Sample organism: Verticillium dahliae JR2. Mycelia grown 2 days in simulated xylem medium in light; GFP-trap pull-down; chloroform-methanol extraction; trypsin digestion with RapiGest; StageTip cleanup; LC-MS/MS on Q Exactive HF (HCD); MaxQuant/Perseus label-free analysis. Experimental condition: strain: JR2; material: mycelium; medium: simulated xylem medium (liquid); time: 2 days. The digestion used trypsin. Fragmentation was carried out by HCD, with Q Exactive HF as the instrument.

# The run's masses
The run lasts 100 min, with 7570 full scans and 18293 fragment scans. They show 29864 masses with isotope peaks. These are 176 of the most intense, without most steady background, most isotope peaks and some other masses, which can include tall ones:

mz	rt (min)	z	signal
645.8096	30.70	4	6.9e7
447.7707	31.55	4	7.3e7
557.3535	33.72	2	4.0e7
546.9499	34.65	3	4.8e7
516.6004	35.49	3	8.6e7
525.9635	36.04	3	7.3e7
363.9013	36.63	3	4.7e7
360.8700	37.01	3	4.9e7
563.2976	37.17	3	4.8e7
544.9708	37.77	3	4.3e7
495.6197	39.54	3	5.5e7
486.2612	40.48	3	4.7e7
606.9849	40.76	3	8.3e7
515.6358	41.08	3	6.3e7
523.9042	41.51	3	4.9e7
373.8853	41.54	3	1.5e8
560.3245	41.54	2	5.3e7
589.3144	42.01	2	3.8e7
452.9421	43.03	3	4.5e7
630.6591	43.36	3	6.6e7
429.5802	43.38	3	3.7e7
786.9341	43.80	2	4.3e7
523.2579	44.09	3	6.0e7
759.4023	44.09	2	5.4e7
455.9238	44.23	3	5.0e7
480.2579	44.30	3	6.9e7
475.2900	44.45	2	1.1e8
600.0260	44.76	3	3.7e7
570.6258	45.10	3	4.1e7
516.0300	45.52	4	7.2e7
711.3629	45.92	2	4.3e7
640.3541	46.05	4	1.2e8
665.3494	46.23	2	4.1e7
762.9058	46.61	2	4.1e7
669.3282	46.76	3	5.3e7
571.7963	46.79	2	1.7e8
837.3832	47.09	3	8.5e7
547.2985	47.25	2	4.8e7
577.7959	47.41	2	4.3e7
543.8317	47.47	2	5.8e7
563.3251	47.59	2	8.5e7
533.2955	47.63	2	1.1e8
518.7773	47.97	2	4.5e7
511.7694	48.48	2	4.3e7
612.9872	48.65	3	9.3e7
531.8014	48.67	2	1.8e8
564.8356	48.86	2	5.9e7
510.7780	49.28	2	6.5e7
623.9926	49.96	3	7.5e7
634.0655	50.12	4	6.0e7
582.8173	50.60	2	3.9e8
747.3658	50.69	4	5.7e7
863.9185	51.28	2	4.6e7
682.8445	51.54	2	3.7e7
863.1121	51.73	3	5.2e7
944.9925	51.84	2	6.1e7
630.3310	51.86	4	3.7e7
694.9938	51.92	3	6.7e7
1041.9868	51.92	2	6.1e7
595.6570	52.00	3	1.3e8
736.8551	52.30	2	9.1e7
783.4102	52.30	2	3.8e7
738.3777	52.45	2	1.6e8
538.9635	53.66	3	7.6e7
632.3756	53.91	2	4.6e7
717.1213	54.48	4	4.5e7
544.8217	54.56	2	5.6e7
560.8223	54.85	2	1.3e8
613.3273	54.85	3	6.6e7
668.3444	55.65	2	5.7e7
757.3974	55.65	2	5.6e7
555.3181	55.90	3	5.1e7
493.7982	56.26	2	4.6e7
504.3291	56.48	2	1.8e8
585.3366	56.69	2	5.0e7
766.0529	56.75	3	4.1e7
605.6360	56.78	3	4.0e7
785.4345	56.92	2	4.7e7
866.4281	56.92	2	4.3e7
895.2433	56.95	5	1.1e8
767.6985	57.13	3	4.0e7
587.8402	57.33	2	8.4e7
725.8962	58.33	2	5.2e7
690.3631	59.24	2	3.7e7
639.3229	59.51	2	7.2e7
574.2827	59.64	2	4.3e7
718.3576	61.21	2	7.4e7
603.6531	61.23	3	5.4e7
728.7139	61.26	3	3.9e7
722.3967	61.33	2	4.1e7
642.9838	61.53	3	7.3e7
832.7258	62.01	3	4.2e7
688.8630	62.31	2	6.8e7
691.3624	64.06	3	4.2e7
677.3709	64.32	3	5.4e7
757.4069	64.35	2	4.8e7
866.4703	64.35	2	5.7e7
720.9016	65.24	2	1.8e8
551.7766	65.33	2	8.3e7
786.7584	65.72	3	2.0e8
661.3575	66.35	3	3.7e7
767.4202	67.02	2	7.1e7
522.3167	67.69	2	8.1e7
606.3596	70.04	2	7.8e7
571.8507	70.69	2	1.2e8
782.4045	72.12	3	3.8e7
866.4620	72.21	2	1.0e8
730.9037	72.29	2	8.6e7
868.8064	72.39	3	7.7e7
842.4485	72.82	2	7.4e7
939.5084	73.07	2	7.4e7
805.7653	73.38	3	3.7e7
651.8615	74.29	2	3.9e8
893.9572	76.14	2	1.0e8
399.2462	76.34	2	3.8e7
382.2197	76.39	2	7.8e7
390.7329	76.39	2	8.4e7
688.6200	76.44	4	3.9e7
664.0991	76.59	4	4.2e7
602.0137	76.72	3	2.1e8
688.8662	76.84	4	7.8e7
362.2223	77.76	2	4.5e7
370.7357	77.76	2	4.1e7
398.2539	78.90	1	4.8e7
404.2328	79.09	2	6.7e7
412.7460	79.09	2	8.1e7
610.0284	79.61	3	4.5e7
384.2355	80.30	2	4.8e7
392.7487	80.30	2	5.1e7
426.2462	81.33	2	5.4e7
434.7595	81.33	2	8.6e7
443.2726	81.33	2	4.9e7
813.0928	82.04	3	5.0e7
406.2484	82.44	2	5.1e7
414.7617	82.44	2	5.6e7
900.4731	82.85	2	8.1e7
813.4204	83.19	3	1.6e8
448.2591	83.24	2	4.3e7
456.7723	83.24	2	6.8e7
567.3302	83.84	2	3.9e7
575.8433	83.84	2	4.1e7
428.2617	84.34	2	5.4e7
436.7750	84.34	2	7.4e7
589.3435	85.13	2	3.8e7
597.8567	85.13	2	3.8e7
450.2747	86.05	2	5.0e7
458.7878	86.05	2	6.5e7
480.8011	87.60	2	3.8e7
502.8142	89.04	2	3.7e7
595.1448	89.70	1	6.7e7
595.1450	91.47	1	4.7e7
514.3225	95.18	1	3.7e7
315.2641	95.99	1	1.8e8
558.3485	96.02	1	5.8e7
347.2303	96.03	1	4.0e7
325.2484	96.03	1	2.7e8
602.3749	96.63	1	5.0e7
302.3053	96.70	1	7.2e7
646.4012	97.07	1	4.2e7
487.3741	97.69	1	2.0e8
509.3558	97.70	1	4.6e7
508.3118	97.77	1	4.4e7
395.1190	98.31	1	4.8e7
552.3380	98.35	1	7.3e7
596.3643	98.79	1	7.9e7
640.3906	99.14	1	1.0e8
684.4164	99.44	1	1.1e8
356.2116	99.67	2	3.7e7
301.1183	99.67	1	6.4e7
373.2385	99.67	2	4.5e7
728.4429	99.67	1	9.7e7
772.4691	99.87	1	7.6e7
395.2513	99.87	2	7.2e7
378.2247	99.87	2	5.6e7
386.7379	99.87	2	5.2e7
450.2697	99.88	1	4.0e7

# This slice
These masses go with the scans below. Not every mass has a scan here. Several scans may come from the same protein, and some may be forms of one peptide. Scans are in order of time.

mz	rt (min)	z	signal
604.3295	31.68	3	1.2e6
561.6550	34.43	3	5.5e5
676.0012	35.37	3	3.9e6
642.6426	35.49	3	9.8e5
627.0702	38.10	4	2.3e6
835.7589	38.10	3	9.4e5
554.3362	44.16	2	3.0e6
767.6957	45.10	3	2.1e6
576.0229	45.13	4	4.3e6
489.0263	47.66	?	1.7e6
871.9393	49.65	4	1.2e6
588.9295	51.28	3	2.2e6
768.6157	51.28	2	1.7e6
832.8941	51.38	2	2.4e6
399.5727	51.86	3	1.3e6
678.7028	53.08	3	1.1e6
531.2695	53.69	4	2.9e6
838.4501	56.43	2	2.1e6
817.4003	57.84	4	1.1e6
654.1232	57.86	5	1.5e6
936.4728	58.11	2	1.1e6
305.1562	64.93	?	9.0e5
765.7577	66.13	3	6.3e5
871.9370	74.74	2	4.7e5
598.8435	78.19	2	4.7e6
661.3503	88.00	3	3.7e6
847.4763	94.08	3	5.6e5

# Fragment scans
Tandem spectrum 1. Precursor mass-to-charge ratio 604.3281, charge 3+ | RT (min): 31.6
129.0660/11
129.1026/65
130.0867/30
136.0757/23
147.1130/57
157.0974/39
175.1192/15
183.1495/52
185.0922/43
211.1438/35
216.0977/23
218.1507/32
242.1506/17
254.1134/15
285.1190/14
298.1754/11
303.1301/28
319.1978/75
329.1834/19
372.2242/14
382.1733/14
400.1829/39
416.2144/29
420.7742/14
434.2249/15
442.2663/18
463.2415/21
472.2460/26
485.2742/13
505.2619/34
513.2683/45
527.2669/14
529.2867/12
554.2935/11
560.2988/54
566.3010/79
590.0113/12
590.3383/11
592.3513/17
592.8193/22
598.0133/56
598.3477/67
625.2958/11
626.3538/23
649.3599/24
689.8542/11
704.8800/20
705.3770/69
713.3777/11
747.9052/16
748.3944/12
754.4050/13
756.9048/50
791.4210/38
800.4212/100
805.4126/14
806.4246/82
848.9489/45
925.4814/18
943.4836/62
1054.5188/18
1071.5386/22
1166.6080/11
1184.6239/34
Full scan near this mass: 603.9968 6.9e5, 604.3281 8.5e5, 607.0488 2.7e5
Labelled peaks: y1-H2O (129.1026), y1-NH3 (130.0867), y1 (147.1130), int PS-CO (157.0974), a2 (183.1495), int PS (185.0922), b2 (211.1438), int SQ (216.0977), y2 (218.1507), int QI (242.1506), int SSQ-H2O (285.1190), b3 (298.1754), int SSQ (303.1301), y3 (319.1978), int SQI (329.1834), int PSSQ (400.1829), y4-H2O (416.2144), y4 (434.2249), int SQIL (442.2663), y9-H2O++ (463.2415), y9++ (472.2460), a5 (485.2742), y5 (505.2619), b5 (513.2683), y10-H2O++ (527.2669), y16+++ (566.3010), y11++ (592.8193), b6 (626.3538), y12++ (649.3599), y13-NH3++ (704.8800), y7 (705.3770), y14-H2O++ (747.9052), y14-NH3++ (748.3944), y14++ (756.9048), y15-H2O++ (791.4210), y15++ (800.4212), y8 (806.4246), y16++ (848.9489), y9-H2O (925.4814), y9 (943.4836), y10-NH3 (1054.5188), y10 (1071.5386), y11-H2O (1166.6080), y11 (1184.6239)
Candidate peptides:
1. LPSSQILQHTTVADTAK as its M+1 isotope [99%]
From: Glutathione synthetase (VDGE_06340, A0A366PCY7)

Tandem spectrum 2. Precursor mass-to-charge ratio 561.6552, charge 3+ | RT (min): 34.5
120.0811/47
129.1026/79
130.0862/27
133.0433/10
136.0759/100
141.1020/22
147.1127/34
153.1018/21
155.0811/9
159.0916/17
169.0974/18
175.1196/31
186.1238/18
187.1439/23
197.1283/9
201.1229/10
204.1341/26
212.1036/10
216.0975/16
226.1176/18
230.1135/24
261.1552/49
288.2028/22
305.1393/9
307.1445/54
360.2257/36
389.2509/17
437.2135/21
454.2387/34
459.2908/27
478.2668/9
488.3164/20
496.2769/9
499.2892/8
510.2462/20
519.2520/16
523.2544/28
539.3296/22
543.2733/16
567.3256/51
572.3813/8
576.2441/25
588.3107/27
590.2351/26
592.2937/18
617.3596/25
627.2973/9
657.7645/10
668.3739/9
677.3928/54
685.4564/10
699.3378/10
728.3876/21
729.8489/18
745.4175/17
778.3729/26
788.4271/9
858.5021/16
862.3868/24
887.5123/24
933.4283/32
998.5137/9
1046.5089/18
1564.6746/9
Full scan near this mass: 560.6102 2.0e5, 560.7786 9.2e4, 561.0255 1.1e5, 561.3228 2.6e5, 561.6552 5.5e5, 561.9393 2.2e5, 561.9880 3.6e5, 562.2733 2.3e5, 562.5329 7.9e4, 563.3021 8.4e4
Labelled peaks: y1-H2O (129.1026), y1-NH3 (130.0862), y1 (147.1127), b1 (186.1238), int GGP (212.1036), b2-NH3 (226.1176), y2 (261.1552), y3 (360.2257), b5-NH3 (437.2135), b5 (454.2387), y4 (459.2908), y9-H2O++ (499.2892), a6 (539.3296), b6 (567.3256), y5 (572.3813), b7 (668.3739), y6 (685.4564), y8 (887.5123)
Candidate peptides:
1. (cam)-KGGPGITQSDLLVVNK [70%]
From: CobW/HypB/UreG nucleotide-binding domain-containing protein (BJF96_g7921, A0A2J8DSP8), if the peptide is right

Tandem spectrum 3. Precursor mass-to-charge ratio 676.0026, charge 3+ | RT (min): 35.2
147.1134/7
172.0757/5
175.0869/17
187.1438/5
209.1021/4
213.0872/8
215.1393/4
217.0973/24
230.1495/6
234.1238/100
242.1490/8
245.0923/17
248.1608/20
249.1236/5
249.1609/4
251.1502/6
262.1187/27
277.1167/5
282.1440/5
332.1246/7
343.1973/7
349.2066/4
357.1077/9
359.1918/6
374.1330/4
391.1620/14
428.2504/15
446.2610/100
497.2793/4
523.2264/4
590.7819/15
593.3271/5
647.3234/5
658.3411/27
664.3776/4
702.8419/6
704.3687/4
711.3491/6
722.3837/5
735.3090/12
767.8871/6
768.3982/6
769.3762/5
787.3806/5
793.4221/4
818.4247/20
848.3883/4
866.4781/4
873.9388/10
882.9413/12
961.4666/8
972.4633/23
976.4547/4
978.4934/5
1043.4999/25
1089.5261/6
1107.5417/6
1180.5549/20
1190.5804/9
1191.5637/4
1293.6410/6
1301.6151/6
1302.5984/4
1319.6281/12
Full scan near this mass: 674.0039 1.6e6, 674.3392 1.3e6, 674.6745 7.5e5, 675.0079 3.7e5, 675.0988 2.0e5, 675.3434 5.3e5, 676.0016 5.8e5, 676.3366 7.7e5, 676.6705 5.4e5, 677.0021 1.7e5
Labelled peaks: y1 (147.1134), int TL-CO (187.1438), int HA (209.1021), int PD (213.0872), int TL (215.1393), y2-H2O (230.1495), a2 (234.1238), int LQ (242.1490), b2-NH3 (245.0923), y2 (248.1608), int FE-CO (249.1236), int LH (251.1502), b2 (262.1187), int FE (277.1167), int TLQ (343.1973), y3 (349.2066), b3-NH3 (374.1330), b3 (391.1620), y4-H2O (428.2504), y4 (446.2610), y11++ (590.7819), y12++ (647.3234), y6 (658.3411), y13-NH3++ (702.8419), y13++ (711.3491), y14++ (767.8871), y7-H2O (769.3762), y7 (787.3806), y15++ (818.4247), y16-H2O++ (873.9388), y16++ (882.9413), y9 (972.4633), y10 (1043.4999), y11 (1180.5549), y12 (1293.6410)
Candidate peptides:
1. NFETLQLHAGQEPDPTTK [99%]
From: O-acetylhomoserine aminocarboxypropyltransferase (BJF96_g5027, A0A2J8F474)

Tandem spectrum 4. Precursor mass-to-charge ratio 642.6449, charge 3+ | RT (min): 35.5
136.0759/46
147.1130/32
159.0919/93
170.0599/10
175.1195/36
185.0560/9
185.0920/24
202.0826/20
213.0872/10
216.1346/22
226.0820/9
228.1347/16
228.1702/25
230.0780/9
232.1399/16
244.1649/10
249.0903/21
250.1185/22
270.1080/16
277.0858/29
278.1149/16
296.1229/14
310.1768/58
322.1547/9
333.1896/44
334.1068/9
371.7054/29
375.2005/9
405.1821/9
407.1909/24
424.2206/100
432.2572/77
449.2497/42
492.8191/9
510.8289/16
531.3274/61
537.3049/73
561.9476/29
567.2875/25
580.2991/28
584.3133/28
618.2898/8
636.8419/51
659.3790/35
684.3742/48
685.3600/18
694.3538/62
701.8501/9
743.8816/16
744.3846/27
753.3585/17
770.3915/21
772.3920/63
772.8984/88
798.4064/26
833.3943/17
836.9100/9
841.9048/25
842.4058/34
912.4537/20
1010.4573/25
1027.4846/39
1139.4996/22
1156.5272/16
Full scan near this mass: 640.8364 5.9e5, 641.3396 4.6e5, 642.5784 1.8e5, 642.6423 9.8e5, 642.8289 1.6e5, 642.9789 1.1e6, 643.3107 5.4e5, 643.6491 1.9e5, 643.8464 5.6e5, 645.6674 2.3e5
Labelled peaks: imm. Y (136.0759), y1 (147.1130), imm. W (159.0919), b2 (228.1702), y2 (310.1768), int NFI (375.2005), y3-NH3 (407.1909), y3 (424.2206), y4 (537.3049), b5-NH3 (567.2875), b5 (584.3133), y5 (684.3742), b6-NH3 (753.3585), b6 (770.3915), y6 (798.4064), y7 (912.4537), y8-NH3 (1010.4573), y8 (1027.4846), y9-NH3 (1139.4996), y9 (1156.5272)
Candidate peptides:
1. VKQNNWEDNNFINYK [99%]
From: Aconitate hydratase, mitochondrial (BJF96_g9031, A0AA44WB10)

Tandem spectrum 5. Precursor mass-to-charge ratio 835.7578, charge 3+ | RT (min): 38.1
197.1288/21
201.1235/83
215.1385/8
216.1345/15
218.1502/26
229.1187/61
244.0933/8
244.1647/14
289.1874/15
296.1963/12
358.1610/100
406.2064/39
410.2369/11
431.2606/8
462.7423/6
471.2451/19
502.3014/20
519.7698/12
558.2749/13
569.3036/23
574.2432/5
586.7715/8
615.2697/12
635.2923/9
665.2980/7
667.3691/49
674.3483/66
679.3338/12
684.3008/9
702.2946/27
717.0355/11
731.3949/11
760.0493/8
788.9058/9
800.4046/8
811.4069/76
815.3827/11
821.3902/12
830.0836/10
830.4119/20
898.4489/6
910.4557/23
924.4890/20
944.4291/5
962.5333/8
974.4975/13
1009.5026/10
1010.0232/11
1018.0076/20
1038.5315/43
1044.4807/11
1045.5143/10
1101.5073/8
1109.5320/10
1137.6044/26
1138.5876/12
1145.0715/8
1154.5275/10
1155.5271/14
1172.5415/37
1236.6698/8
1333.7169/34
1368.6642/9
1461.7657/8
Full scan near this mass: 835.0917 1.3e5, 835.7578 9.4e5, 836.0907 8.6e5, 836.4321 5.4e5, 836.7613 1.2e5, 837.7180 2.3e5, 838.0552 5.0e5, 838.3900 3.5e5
Labelled peaks: int PV (197.1288), a2 (201.1235), y5++ (216.1345), y2 (218.1502), b2 (229.1187), int NE (244.0933), y3 (289.1874), int PVV (296.1963), b3 (358.1610), y9++ (406.2064), int PVVN (410.2369), y5 (431.2606), y10++ (462.7423), b4 (471.2451), y6 (502.3014), y11++ (519.7698), b5 (558.2749), y12++ (569.3036), b11++ (586.7715), y14++ (667.3691), y8 (674.3483), y16++ (731.3949), y17++ (788.9058), y9 (811.4069), parent-NH3+++ (830.0836), parent-NH3+++ iso1 (830.4119), y19++ (910.4557), y10 (924.4890), y20++ (974.4975), y21-NH3++ (1009.5026), y21++ (1018.0076), y11 (1038.5315), b9 (1044.4807), b10 (1101.5073), y12 (1137.6044), b11-H2O (1154.5275), b11-NH3 (1155.5271), b11 (1172.5415), y13 (1236.6698), y14 (1333.7169), b13 (1368.6642), y16 (1461.7657)
Candidate peptides:
1. DIEISKNEDGAPVVNLHGDAAAAAK [99%]
From: Fatty acid synthase subunit alpha (BJF96_g3445, A0AA45ANV7)

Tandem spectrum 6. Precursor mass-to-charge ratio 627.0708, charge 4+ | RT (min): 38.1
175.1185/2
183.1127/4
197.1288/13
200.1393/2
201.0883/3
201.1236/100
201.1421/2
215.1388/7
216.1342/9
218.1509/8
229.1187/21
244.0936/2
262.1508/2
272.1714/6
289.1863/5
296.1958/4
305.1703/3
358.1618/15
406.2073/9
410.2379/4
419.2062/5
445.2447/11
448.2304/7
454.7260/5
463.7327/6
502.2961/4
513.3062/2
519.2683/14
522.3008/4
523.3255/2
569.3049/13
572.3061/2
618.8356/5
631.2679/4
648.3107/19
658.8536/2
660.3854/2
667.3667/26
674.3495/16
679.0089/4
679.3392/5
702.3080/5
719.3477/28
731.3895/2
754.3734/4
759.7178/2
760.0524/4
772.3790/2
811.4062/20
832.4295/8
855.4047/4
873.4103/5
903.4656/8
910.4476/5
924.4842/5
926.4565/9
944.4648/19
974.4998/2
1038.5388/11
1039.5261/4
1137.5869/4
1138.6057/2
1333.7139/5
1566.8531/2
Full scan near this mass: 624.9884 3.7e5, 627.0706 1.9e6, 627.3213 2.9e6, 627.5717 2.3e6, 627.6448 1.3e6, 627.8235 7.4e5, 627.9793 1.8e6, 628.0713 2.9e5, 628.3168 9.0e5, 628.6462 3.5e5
Same neutral mass as scan 5, at another charge and at about the same time. Recurring here: scan 5's y11, y12, y12++, y14, y14++, y16++, y19++ and y20++.
Labelled peaks: int PV (197.1288), y2-H2O (200.1393), a2 (201.1236), y5++ (216.1342), y2 (218.1509), b2 (229.1187), int NE (244.0936), y3 (289.1863), int PVV (296.1958), b3 (358.1618), y9++ (406.2073), int PVVN (410.2379), y14+++ (445.2447), y6 (502.2961), int PVVNL (523.3255), y12++ (569.3049), y13++ (618.8356), y14-NH3++ (658.8536), int PVVNLH (660.3854), y14++ (667.3667), y8 (674.3495), y21+++ (679.0089), y21+++ iso1 (679.3392), y16++ (731.3895), y23+++ (759.7178), y23+++ iso1 (760.0524), y9 (811.4062), y19++ (910.4476), y10 (924.4842), y20++ (974.4998), y11 (1038.5388), y12 (1137.5869), y14 (1333.7139)
Candidate peptides:
1. DIEISKNEDGAPVVNLHGDAAAAAK [99%]
From: Fatty acid synthase subunit alpha (BJF96_g3445, A0AA45ANV7)

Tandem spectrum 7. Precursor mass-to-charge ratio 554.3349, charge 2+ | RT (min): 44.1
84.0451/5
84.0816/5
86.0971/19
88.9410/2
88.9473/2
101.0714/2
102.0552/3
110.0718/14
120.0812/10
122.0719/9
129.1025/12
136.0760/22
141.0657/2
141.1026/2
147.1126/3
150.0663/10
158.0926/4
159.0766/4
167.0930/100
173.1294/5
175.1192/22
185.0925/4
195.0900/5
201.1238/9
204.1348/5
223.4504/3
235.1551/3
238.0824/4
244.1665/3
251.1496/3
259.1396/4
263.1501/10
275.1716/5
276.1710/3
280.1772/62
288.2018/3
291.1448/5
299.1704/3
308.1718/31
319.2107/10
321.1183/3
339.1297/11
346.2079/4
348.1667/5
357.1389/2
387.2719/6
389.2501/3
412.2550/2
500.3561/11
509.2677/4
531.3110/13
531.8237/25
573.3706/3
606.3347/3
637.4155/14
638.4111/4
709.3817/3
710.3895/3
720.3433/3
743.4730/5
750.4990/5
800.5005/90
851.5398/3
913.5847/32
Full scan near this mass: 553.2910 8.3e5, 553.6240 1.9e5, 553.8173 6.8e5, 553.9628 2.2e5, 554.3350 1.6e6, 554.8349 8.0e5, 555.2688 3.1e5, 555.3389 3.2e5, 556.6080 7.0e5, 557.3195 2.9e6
Labelled peaks: imm. L/I (86.0971), imm. H (110.0718), y1-NH3 (158.0926), a1 (167.0930), y1 (175.1192), b1 (195.0900), y2-NH3 (259.1396), y2 (276.1710), a2 (280.1772), int GGLA (299.1704), b2 (308.1718), y3 (389.2501), y5 (573.3706), b6 (606.3347), y7 (743.4730), y8 (800.5005), y9 (913.5847)
Candidate peptides:
1. (cam)-HLGGLAIITR [60%]
2. H(cam)LGGLAIITR [30%]
From: Aconitate hydratase, mitochondrial (BJF96_g9031, A0AA44WB10)

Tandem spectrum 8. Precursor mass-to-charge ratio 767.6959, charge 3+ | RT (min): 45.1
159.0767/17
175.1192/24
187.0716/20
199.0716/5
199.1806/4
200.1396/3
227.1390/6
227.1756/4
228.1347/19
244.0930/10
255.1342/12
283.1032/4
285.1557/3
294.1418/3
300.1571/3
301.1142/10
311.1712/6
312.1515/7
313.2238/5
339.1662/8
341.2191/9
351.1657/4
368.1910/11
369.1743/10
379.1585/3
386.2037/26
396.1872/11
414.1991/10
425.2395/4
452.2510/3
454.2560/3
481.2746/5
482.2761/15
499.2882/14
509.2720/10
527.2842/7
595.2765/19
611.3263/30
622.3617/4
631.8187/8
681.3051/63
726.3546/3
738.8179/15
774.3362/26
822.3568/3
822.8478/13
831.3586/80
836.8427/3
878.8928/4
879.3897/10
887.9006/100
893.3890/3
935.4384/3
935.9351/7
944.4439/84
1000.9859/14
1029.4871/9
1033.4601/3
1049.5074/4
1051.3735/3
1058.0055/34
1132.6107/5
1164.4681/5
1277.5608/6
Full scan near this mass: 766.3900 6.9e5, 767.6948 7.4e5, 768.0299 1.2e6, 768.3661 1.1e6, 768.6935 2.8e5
Labelled peaks: a2 (159.0767), y1 (175.1192), b2 (187.0716), int LL-CO (199.1806), int LN-CO (200.1396), int LL (227.1756), int LN (228.1347), b3 (244.0930), b4-H2O (283.1032), int ELG (300.1571), b4 (301.1142), int LLN (341.2191), a5 (386.2037), b5-H2O (396.1872), b5 (414.1991), a6 (499.2882), b6-H2O (509.2720), b6 (527.2842), y9++ (595.2765), y5 (611.3263), b7-H2O (622.3617), y11++ (681.3051), y6 (726.3546), y12++ (738.8179), y13++ (774.3362), y14-H2O++ (822.3568), y14-NH3++ (822.8478), y14++ (831.3586), y15-H2O++ (878.8928), y15-NH3++ (879.3897), y15++ (887.9006), y16-H2O++ (935.4384), y16-NH3++ (935.9351), y16++ (944.4439), y17++ (1000.9859), y18++ (1029.4871), y8 (1033.4601), y19++ (1058.0055)
Candidate peptides:
1. GEGGLLLNADGDRFC(cam)DELGHR [99%]
From: fumarate reductase (NADH) (BJF96_g4313, A0AA44WKN3)

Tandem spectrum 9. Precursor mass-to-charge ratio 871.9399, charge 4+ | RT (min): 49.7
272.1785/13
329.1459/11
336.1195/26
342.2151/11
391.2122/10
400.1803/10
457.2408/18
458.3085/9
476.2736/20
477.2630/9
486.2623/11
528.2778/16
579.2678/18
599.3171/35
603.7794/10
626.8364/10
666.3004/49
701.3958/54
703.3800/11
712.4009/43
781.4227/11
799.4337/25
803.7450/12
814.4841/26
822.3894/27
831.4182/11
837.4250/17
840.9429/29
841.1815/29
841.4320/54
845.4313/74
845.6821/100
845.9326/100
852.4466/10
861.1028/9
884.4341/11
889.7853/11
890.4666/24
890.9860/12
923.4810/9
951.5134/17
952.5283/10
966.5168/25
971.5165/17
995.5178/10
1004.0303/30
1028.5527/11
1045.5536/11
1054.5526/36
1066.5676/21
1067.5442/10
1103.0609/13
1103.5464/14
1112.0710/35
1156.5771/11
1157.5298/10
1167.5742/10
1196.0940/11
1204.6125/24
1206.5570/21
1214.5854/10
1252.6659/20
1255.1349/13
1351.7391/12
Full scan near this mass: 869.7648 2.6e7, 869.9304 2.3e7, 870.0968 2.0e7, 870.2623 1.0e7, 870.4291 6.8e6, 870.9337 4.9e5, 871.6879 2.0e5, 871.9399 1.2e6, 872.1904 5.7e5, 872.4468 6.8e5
Labelled peaks: none made
Candidate peptides: not identified

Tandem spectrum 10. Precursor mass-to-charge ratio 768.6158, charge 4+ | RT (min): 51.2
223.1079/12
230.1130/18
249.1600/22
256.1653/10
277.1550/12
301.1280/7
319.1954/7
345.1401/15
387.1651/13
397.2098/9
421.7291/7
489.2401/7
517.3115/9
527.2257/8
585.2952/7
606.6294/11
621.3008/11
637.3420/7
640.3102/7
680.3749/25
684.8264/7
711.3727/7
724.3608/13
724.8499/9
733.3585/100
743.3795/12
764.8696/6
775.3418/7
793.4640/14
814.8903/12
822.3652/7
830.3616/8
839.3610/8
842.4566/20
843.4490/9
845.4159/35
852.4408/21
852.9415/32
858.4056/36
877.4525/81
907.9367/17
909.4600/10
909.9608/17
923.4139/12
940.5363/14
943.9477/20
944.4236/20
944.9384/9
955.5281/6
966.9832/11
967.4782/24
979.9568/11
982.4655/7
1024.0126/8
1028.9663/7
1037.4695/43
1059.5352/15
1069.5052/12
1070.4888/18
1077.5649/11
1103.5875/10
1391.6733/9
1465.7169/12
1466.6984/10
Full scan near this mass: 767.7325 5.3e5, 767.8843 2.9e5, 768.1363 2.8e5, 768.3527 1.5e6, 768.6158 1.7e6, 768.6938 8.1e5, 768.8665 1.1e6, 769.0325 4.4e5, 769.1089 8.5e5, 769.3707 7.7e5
Labelled peaks: a2 (249.1600), b2 (277.1550), y3 (319.1954), int PGLE (397.2098), y13+++ (489.2401), int PYHE (527.2257), y5 (585.2952), int PGLESH (621.3008), y12++ (684.8264), y13-H2O++ (724.3608), y13-NH3++ (724.8499), y13++ (733.3585), y14++ (814.8903), b7-H2O (839.3610), y7 (845.4159), y15++ (858.4056), y16++ (907.9367), y8 (982.4655), y9 (1069.5052), b9 (1070.4888), y13 (1465.7169)
Candidate peptides:
1. YLENSSYVNWVSYPGLESHPYHETAK as its M+1 isotope [85%]
From: O-acetylhomoserine aminocarboxypropyltransferase (BJF96_g5027, A0A2J8F474)

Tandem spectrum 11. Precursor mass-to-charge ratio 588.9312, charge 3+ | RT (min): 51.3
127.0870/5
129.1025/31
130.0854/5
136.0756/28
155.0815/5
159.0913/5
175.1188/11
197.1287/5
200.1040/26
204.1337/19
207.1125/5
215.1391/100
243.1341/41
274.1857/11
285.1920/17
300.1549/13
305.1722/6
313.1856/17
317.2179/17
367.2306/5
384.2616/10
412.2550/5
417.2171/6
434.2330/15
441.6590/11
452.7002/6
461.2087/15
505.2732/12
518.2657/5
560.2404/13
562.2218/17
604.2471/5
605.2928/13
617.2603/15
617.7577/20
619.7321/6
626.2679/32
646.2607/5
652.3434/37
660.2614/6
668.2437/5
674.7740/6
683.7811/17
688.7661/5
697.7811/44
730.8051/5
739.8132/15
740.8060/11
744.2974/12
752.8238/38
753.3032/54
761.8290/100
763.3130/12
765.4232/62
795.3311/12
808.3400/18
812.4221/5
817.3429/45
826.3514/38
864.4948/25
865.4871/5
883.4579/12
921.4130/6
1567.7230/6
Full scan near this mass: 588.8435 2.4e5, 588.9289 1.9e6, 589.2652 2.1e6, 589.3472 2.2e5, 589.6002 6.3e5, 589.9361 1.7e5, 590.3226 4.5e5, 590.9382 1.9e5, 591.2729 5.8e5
Labelled peaks: none made
Candidate peptides: not identified

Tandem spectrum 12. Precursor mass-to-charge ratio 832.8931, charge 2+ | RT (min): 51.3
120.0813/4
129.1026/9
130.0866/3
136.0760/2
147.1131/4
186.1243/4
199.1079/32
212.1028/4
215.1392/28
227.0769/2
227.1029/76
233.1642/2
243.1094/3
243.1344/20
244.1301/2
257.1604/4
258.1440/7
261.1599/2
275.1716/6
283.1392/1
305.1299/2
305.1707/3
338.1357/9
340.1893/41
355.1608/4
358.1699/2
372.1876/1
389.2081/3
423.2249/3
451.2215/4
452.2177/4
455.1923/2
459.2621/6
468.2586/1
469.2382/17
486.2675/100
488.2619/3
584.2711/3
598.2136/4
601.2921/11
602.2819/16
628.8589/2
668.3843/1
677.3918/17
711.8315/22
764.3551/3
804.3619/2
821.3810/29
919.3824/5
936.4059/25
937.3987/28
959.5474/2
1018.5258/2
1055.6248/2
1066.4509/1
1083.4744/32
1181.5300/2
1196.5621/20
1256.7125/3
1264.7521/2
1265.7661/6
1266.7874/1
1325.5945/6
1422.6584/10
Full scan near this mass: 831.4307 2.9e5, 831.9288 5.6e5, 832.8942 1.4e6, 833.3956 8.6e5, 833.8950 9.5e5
Labelled peaks: imm. F (120.0813), y1-H2O (129.1026), y1-NH3 (130.0866), imm. Y (136.0760), y1 (147.1131), int EP-CO (199.1079), int PN (212.1028), a2 (215.1392), int EP (227.1029), int LF-CO (233.1642), int NQ (243.1094), b2 (243.1344), y2-H2O (257.1604), y2-NH3 (258.1440), int LF (261.1599), y2 (275.1716), b3 (340.1893), y3-NH3 (372.1876), b4-H2O (451.2215), int DPNQ (455.1923), y4-H2O (468.2586), y4 (486.2675), y5-NH3 (584.2711), y5 (601.2921), int PELFD (602.2819), y12++ (711.8315), y6 (764.3551), y7-NH3 (804.3619), y7 (821.3810), y8-NH3 (919.3824), y8 (936.4059), y9-NH3 (1066.4509), y9 (1083.4744), y10 (1196.5621), y11 (1325.5945), y12 (1422.6584)
Candidate peptides:
1. IEPELFDGYDPNQK [99%]
From: Fatty acid synthase subunit alpha (BJF96_g3445, A0AA45ANV7)

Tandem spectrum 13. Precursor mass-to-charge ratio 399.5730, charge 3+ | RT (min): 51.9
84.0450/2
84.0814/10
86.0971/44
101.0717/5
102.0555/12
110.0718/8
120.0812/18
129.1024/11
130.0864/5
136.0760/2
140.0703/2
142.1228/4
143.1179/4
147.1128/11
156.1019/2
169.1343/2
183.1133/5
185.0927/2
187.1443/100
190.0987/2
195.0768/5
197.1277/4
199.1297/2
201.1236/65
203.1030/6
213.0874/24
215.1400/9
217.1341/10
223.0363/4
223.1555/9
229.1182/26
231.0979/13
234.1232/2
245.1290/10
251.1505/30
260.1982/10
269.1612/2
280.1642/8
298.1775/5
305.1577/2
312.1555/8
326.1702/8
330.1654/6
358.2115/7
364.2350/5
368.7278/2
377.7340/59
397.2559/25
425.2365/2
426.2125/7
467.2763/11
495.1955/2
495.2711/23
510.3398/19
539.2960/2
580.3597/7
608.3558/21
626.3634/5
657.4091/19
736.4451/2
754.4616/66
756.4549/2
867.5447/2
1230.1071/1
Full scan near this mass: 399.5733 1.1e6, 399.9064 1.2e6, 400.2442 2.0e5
Labelled peaks: imm. E-H2O (84.0450), imm. K-NH3 (84.0814), imm. L/I (86.0971), imm. E (102.0555), imm. H (110.0718), imm. F (120.0812), y1-H2O (129.1024), y1-NH3 (130.0864), y1 (147.1128), int TI-CO (187.1443), int TI-H2O (197.1277), y3++ (199.1297), a2 (201.1236), int ET-CO (203.1030), int ET-H2O (213.0874), int TI (215.1400), int PF-CO (217.1341), int LH-CO (223.1555), b2 (229.1182), int ET (231.0979), int PF (245.1290), int LH (251.1505), y2 (260.1982), b3-H2O (312.1555), b3 (330.1654), int IPF (358.2115), int LHL (364.2350), y6++ (377.7340), y3 (397.2559), b4-H2O (425.2365), int PFLH (495.2711), y4 (510.3398), int PFLHL (608.3558), y5 (657.4091), y6 (754.4616), y7 (867.5447)
Candidate peptides:
1. VETIPFLHLK [99%]
From: Fatty acid synthase subunit alpha (BJF96_g3445, A0AA45ANV7)

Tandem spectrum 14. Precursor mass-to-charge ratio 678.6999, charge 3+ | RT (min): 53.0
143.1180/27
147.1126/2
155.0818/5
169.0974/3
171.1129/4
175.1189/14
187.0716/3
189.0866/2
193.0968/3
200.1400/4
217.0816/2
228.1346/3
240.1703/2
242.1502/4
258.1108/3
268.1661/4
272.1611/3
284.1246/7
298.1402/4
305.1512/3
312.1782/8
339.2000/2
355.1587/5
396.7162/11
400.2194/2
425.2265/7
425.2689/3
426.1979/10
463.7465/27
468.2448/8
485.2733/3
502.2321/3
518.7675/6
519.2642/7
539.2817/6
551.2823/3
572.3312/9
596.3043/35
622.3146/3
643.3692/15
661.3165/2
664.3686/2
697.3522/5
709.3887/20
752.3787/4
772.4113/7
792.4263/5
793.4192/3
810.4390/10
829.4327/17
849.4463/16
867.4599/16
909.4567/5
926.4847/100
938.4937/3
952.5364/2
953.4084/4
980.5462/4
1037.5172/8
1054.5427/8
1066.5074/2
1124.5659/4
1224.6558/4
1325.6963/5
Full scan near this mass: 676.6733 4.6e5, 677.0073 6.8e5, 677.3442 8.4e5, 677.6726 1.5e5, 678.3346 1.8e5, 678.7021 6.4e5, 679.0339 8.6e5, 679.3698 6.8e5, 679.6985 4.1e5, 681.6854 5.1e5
Labelled peaks: a1 (143.1180), int PG (155.0818), int PA (169.0974), b1 (171.1129), y1 (175.1189), int GE (187.0716), a2 (240.1703), int QI (242.1502), int EQ (258.1108), b2 (268.1661), int ITG (272.1611), int PGE (284.1246), int PAE (298.1402), y2 (312.1782), b3 (339.2000), int PGEA (355.1587), int QITG (400.2194), int PAEQ (426.1979), y8++ (463.7465), b4 (468.2448), int PGEAF (502.2321), y9-H2O++ (518.7675), y9-NH3++ (519.2642), int PAEQI (539.2817), y4 (572.3312), b5 (596.3043), y5 (643.3692), b6 (709.3887), y6 (772.4113), b7-H2O (792.4263), b7 (810.4390), y7 (829.4327), b8-H2O (849.4463), b8 (867.4599), y8-NH3 (909.4567), y8 (926.4847), b9 (980.5462), y9-NH3 (1037.5172), y9 (1054.5427), y11 (1224.6558), y12 (1325.6963)
Candidate peptides:
1. (cam)-IPAEQITGLQPGEAFIHR [90%]
From: Carbonic anhydrase (VDGE_03820, A0A444RUQ9)

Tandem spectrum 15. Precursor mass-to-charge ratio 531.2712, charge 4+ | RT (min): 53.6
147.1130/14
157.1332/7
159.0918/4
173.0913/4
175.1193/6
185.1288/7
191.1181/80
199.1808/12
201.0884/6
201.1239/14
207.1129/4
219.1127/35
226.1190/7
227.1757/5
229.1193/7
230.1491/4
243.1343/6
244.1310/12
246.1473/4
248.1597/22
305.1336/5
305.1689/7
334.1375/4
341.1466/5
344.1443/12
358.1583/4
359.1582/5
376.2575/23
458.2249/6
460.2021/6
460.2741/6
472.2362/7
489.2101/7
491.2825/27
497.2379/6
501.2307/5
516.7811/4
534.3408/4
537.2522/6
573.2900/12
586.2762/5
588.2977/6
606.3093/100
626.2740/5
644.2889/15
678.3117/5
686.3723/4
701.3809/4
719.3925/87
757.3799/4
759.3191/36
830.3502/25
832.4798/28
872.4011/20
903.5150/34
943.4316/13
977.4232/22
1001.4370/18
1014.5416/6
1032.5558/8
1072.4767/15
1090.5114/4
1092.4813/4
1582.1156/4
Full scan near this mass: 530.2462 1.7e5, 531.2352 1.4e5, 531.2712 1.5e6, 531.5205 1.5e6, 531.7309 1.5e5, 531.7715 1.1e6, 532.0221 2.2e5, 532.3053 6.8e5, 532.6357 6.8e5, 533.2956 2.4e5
Labelled peaks: y1 (147.1130), int AL-CO (157.1332), int EA-CO (173.0913), int AL (185.1288), a2 (191.1181), int LI-CO (199.1808), int EA (201.0884), int VE-CO (201.1239), b2 (219.1127), int LI (227.1757), int VE (229.1193), y2-H2O (230.1491), int IE (243.1343), int DK (244.1310), y4++ (246.1473), y2 (248.1597), b3 (334.1375), int VED (344.1443), int EDI (358.1583), int DDK (359.1582), y3 (376.2575), int DDKT (460.2021), b9++ (489.2101), y4 (491.2825), y9++ (516.7811), y5-H2O (588.2977), y5 (606.3093), y6-H2O (701.3809), y6 (719.3925), y7 (832.4798), y8 (903.5150), b9 (977.4232), y9-H2O (1014.5416), y9 (1032.5558), b10 (1090.5114)
Candidate peptides:
1. FADGDKVEDIEALIDDKTK [99%]
From: O-acetylhomoserine aminocarboxypropyltransferase (BJF96_g5027, A0A2J8F474)

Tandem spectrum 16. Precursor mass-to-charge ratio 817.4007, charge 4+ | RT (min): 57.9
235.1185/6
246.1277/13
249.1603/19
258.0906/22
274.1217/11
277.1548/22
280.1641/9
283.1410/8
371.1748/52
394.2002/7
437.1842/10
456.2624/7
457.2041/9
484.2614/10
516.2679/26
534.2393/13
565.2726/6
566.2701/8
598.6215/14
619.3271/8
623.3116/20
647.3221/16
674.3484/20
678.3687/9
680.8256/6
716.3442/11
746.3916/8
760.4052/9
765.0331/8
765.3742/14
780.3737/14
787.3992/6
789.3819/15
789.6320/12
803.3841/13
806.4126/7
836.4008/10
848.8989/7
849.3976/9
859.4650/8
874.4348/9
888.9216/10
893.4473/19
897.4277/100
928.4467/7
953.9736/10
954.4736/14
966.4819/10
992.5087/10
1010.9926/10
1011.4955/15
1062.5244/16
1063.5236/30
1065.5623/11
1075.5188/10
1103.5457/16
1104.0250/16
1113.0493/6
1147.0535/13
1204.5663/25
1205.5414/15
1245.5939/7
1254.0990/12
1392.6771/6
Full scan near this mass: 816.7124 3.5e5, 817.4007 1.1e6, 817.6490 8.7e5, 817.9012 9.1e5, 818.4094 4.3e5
Labelled peaks: int PH (235.1185), int C(cam)I-CO (246.1277), int IY-CO (249.1603), int PC(cam) (258.0906), int C(cam)I (274.1217), int IY (277.1548), b3 (371.1748), y6++ (394.2002), int C(cam)IY (437.1842), a4 (456.2624), b4 (484.2614), y4 (516.2679), int PC(cam)IY (534.2393), y9-NH3++ (565.2726), y14+++ (566.2701), y15+++ (598.6215), a5 (619.3271), y10++ (623.3116), b5 (647.3221), y11++ (680.8256), y12++ (716.3442), int PC(cam)IYLV (746.3916), b6 (760.4052), y21+++ (765.0331), y21+++ iso1 (765.3742), y13++ (780.3737), y6 (787.3992), y22+++ (803.3841), y23+++ (836.4008), y14++ (848.8989), y14++ iso1 (849.3976), b7 (859.4650), y15-NH3++ (888.9216), y15++ (897.4277), y25+++ (928.4467), b18++ (953.9736), b18++ iso1 (954.4736), y17++ (1010.9926), b19++ (1011.4955), y20++ (1103.5457), y21++ (1147.0535), y22++ (1204.5663), y23++ (1254.0990)
Candidate peptides:
1. LPC(cam)IYLVDSGGANLPHQADVFPDRDHFGR [99%]
From: methylcrotonoyl-CoA carboxylase (BJF96_g7895, A0AA44WDG7)

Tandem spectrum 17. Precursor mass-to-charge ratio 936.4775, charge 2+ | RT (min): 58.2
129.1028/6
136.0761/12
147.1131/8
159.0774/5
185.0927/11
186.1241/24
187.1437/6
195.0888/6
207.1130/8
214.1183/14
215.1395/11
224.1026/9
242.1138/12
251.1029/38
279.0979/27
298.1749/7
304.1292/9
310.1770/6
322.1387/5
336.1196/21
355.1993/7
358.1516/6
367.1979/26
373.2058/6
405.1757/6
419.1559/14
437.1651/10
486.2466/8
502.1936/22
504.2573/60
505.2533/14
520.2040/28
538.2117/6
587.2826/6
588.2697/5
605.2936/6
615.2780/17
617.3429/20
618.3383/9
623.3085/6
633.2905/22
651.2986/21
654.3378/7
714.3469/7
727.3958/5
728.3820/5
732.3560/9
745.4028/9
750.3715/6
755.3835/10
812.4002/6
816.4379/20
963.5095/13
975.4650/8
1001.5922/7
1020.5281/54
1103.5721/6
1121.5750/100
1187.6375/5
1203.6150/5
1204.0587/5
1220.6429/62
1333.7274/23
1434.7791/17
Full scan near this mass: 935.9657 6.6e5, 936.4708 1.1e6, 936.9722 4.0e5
Labelled peaks: y1-H2O (129.1028), imm. Y (136.0761), y1 (147.1131), int GT (159.0774), int TL-CO (187.1437), int HG (195.0888), int TL (215.1395), a2 (251.1029), b2 (279.0979), int YGT-H2O (304.1292), y2 (310.1770), int YGT (322.1387), b3 (336.1196), int HGY (358.1516), y3 (367.1979), int GTTL (373.2058), b4-H2O (419.1559), b4 (437.1651), y4-H2O (486.2466), y4 (504.2573), b5-H2O (520.2040), b5 (538.2117), y5 (617.3429), a6 (623.3085), b6-H2O (633.2905), b6 (651.2986), b7-H2O (732.3560), y6 (745.4028), b7 (750.3715), y7 (816.4379), y8 (963.5095), y9 (1020.5281), y10-H2O (1103.5721), y10 (1121.5750), y11-NH3 (1203.6150), y11 (1220.6429), y12 (1333.7274), y13 (1434.7791)
Candidate peptides:
1. DYGTTLVTGFAQIHGYK as its M+1 isotope [99%]
From: methylcrotonoyl-CoA carboxylase (BJF96_g7895, A0AA44WDG7)

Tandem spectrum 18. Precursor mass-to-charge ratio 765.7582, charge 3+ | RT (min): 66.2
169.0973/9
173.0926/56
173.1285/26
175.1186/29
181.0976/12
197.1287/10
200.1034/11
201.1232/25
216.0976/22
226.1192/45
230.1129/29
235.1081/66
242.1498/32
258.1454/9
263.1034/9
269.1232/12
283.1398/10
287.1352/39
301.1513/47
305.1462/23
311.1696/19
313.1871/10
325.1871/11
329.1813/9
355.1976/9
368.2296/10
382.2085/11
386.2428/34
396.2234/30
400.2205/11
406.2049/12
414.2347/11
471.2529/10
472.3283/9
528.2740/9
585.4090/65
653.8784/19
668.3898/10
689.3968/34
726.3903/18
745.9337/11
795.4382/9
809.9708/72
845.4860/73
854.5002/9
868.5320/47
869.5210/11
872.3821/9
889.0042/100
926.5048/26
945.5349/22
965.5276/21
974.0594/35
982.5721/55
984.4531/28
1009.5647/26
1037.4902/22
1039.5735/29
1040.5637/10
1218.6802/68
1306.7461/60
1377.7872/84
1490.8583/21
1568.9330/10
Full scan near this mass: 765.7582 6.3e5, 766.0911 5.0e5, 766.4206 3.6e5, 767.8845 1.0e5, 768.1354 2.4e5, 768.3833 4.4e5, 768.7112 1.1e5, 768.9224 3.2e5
Labelled peaks: none made
Candidate peptides: unidentified

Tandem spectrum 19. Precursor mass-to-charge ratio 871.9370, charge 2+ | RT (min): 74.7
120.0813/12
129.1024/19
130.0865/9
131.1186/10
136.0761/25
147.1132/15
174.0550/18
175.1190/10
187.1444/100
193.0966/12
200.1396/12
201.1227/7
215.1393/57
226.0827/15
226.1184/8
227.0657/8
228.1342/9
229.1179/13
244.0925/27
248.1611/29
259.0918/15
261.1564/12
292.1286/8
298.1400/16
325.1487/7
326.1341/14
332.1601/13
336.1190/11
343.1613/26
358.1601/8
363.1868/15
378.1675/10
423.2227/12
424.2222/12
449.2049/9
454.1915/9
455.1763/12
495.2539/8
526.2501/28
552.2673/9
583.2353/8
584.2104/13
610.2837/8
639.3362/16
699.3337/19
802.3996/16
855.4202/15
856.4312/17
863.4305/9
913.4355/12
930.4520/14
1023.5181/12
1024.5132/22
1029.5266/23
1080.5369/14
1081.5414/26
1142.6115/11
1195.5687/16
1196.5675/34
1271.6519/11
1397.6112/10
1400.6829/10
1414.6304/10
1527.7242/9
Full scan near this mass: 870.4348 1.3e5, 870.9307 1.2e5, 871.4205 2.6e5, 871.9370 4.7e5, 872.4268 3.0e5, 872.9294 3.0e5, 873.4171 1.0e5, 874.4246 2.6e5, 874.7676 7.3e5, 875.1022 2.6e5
Labelled peaks: y1-H2O (129.1024), y1-NH3 (130.0865), imm. Y (136.0761), y1 (147.1132), b2-H2O (226.0827), b2-NH3 (227.0657), b2 (244.0925), y2 (248.1611), b3-H2O (325.1487), b3-NH3 (326.1341), b3 (343.1613), int VEE (358.1601), y3 (363.1868), b4-H2O (454.1915), b4-NH3 (455.1763), y4 (526.2501), b5-H2O (583.2353), y5 (639.3362), y6 (802.3996), y7-NH3 (913.4355), y7 (930.4520), y8 (1029.5266), y9 (1142.6115), y10 (1271.6519), y11 (1400.6829)
Candidate peptides:
1. QDVEELVQYIYDTK [90%]
From: Fatty acid synthase subunit alpha (BJF96_g3445, A0AA45ANV7)

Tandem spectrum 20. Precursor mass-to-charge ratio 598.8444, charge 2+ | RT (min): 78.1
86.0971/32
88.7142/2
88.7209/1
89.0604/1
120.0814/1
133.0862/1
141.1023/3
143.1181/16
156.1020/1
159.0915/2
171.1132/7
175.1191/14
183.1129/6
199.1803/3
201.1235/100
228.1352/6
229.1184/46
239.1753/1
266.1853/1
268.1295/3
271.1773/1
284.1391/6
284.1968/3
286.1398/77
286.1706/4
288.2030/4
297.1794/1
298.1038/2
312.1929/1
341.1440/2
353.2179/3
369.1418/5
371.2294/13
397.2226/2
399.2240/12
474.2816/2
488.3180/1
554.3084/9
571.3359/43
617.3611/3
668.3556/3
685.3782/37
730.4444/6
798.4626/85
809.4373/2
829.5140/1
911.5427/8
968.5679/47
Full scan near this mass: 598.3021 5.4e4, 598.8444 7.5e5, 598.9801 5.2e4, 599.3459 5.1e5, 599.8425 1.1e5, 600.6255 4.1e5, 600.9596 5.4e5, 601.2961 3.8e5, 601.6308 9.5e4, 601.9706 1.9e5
Labelled peaks: imm. L/I (86.0971), int LG-CO (143.1181), imm. W (159.0915), int LG (171.1132), y1 (175.1191), a2 (201.1235), int LN (228.1352), b2 (229.1184), b3-H2O (268.1295), y2-NH3 (271.1773), int PW (284.1391), int LGI (284.1968), b3 (286.1398), y2 (288.2030), a4 (371.2294), int PWL (397.2226), b4 (399.2240), y3 (474.2816), y4-NH3 (554.3084), y4 (571.3359), y5-NH3 (668.3556), y5 (685.3782), y6 (798.4626), y7 (911.5427), y8 (968.5679)
Candidate peptides:
1. DLGILNPWLR [99%]
From: Carbonic anhydrase (VDGE_03820, A0A444RUQ9)

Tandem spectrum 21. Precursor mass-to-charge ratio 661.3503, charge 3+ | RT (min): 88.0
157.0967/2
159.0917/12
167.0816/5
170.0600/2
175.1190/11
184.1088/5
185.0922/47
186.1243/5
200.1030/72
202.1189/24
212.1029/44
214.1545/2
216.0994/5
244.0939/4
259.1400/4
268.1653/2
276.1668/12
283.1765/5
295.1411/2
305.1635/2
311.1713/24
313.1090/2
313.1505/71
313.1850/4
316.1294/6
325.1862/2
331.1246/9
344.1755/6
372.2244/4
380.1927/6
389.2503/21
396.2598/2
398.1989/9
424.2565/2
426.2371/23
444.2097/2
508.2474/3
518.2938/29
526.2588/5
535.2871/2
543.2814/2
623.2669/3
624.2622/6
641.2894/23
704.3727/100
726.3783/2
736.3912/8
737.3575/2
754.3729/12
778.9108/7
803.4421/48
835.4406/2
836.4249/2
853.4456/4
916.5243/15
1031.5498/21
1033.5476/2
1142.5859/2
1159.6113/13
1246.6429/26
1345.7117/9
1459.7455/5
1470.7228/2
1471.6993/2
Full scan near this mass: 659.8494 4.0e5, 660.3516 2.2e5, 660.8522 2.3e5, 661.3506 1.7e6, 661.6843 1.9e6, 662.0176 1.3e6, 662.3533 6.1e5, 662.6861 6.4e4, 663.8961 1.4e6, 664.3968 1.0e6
Labelled peaks: a2 (157.0967), imm. W (159.0917), b2-H2O (167.0816), y1 (175.1190), int PN-CO (184.1088), b2 (185.0922), y3-H2O++ (186.1243), int AQ (200.1030), int PN (212.1029), int SQ (216.0994), int QD (244.0939), y2-NH3 (259.1400), y2 (276.1668), b3-H2O (295.1411), int PNV (311.1713), b3 (313.1505), int AQL (313.1850), int WE (316.1294), int LPN (325.1862), int SQD (331.1246), y5-NH3++ (344.1755), y3-NH3 (372.2244), y3 (389.2503), int LPNV (424.2565), b4 (426.2371), int SQDL (444.2097), y4 (518.2938), int PNVSQ (526.2588), int PNVSQD (641.2894), y5 (704.3727), y13++ (778.9108), y6 (803.4421), y7 (916.5243), y8 (1031.5498), y9-NH3 (1142.5859), y9 (1159.6113), y10 (1246.6429), y11 (1345.7117), y12 (1459.7455)
Candidate peptides:
1. (ac)-AAQLPNVSQDLVWELTR [99%]
From: Ribosomal eL28/Mak16 domain-containing protein (BJF96_g4611, A0A2J8DQP3)

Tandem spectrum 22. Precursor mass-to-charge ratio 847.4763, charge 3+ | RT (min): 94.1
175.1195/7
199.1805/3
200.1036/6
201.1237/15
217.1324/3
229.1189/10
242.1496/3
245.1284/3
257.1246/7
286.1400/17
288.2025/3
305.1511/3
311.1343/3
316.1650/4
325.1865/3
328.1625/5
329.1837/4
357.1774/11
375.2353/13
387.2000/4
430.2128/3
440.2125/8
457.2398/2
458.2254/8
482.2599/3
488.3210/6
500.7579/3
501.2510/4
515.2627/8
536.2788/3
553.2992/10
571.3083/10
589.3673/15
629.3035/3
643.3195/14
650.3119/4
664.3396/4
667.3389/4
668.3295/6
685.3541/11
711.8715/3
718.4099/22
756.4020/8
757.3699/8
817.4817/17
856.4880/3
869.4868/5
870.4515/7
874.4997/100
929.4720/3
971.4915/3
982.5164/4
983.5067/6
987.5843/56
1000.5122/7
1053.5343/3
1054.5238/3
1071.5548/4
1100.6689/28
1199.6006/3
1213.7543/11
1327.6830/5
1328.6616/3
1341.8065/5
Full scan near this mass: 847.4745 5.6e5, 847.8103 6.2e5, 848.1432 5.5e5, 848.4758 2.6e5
Labelled peaks: y1 (175.1195), int AQ (200.1036), a2 (201.1237), int PF-CO (217.1324), b2 (229.1189), int QL (242.1496), int PF (245.1284), int QQ (257.1246), b3 (286.1400), y2 (288.2025), int PFA (316.1650), int LNP (325.1865), int AQQ (328.1625), a4 (329.1837), b4 (357.1774), y3 (375.2353), int PFAA (387.2000), b5-H2O (440.2125), b5 (458.2254), y4 (488.3210), int PFAAQ (515.2627), b6-H2O (553.2992), b6 (571.3083), y5 (589.3673), int PFAAQQ (643.3195), b7-H2O (667.3389), b7-NH3 (668.3295), b7 (685.3541), y6 (718.4099), y7 (817.4817), y8-H2O (856.4880), y8 (874.4997), b9 (929.4720), y9 (987.5843), b10 (1000.5122), b11-H2O (1053.5343), b11-NH3 (1054.5238), b11 (1071.5548), y10 (1100.6689), b12 (1199.6006), y11 (1213.7543), y12 (1341.8065)
Candidate peptides:
1. DLGATLNPFAAQQLLIGVETLSLR [99%]
From: O-acetylhomoserine aminocarboxypropyltransferase (BJF96_g5027, A0A2J8F474)

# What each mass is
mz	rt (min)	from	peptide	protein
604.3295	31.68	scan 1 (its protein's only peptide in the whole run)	LPSSQILQHTTVADTAK as its M+1 isotope	Glutathione synthetase (A0A366PCY7) (rests on one peptide)
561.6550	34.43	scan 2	(cam)-KGGPGITQSDLLVVNK (uncertain)	CobW/HypB/UreG nucleotide-binding domain-containing protein (A0A2J8DSP8), if the peptide is right
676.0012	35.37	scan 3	NFETLQLHAGQEPDPTTK	O-acetylhomoserine aminocarboxypropyltransferase (A0A2J8F474)
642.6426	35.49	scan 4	VKQNNWEDNNFINYK	Aconitate hydratase, mitochondrial (A0AA44WB10)
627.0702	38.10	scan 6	DIEISKNEDGAPVVNLHGDAAAAAK	Fatty acid synthase subunit alpha (A0AA45ANV7)
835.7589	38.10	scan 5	DIEISKNEDGAPVVNLHGDAAAAAK	Fatty acid synthase subunit alpha (A0AA45ANV7)
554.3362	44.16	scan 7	(cam)-HLGGLAIITR (site uncertain)	Aconitate hydratase, mitochondrial (A0AA44WB10)
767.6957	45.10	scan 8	GEGGLLLNADGDRFC(cam)DELGHR	fumarate reductase (NADH) (A0AA44WKN3)
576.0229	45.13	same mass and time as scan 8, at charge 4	GEGGLLLNADGDRFC(cam)DELGHR	fumarate reductase (NADH) (A0AA44WKN3)
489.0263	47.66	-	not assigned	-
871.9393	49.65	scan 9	not assigned	-
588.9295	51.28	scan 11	not assigned	-
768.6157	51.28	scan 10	YLENSSYVNWVSYPGLESHPYHETAK as its M+1 isotope	O-acetylhomoserine aminocarboxypropyltransferase (A0A2J8F474)
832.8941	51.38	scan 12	IEPELFDGYDPNQK	Fatty acid synthase subunit alpha (A0AA45ANV7)
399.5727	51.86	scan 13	VETIPFLHLK	Fatty acid synthase subunit alpha (A0AA45ANV7)
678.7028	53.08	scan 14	(cam)-IPAEQITGLQPGEAFIHR	Carbonic anhydrase (A0A444RUQ9)
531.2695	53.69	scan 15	FADGDKVEDIEALIDDKTK	O-acetylhomoserine aminocarboxypropyltransferase (A0A2J8F474)
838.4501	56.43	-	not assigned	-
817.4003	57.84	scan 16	LPC(cam)IYLVDSGGANLPHQADVFPDRDHFGR	methylcrotonoyl-CoA carboxylase (A0AA44WDG7)
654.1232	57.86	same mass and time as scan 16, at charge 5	LPC(cam)IYLVDSGGANLPHQADVFPDRDHFGR	methylcrotonoyl-CoA carboxylase (A0AA44WDG7)
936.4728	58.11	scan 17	DYGTTLVTGFAQIHGYK as its M+1 isotope	methylcrotonoyl-CoA carboxylase (A0AA44WDG7)
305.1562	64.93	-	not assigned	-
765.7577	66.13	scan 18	not assigned	-
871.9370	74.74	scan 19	QDVEELVQYIYDTK	Fatty acid synthase subunit alpha (A0AA45ANV7)
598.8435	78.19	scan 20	DLGILNPWLR	Carbonic anhydrase (A0A444RUQ9)
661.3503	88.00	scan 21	(ac)-AAQLPNVSQDLVWELTR	Ribosomal eL28/Mak16 domain-containing protein (A0A2J8DQP3)
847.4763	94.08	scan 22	DLGATLNPFAAQQLLIGVETLSLR	O-acetylhomoserine aminocarboxypropyltransferase (A0A2J8F474)

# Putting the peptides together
- Scans 3, 10, 15 and 22: 4 peptides of O-acetylhomoserine aminocarboxypropyltransferase (BJF96_g5027, A0A2J8F474). These scans cover residues 8-25, 133-151, 274-297 and 311-336 of its 458 residues.
- Scans 4 and 7: 2 peptides of Aconitate hydratase, mitochondrial (BJF96_g9031, A0AA44WB10). These scans cover residues 33-47 and 681-690 of its 781 residues.
- Scans 5, 6, 12, 13 and 19: 4 peptides of Fatty acid synthase subunit alpha (BJF96_g3445, A0AA45ANV7). These scans cover residues 606-615, 716-729, 1077-1090 and 1811-1835 of its 1861 residues.
- Scans 14 and 20: 2 peptides of Carbonic anhydrase (VDGE_03820, A0A444RUQ9). These scans cover residues 153-170 and 218-227 of its 317 residues.
- Scans 16 and 17: 2 peptides of methylcrotonoyl-CoA carboxylase (BJF96_g7895, A0AA44WDG7). These scans cover residues 216-244 and 404-420 of its 604 residues.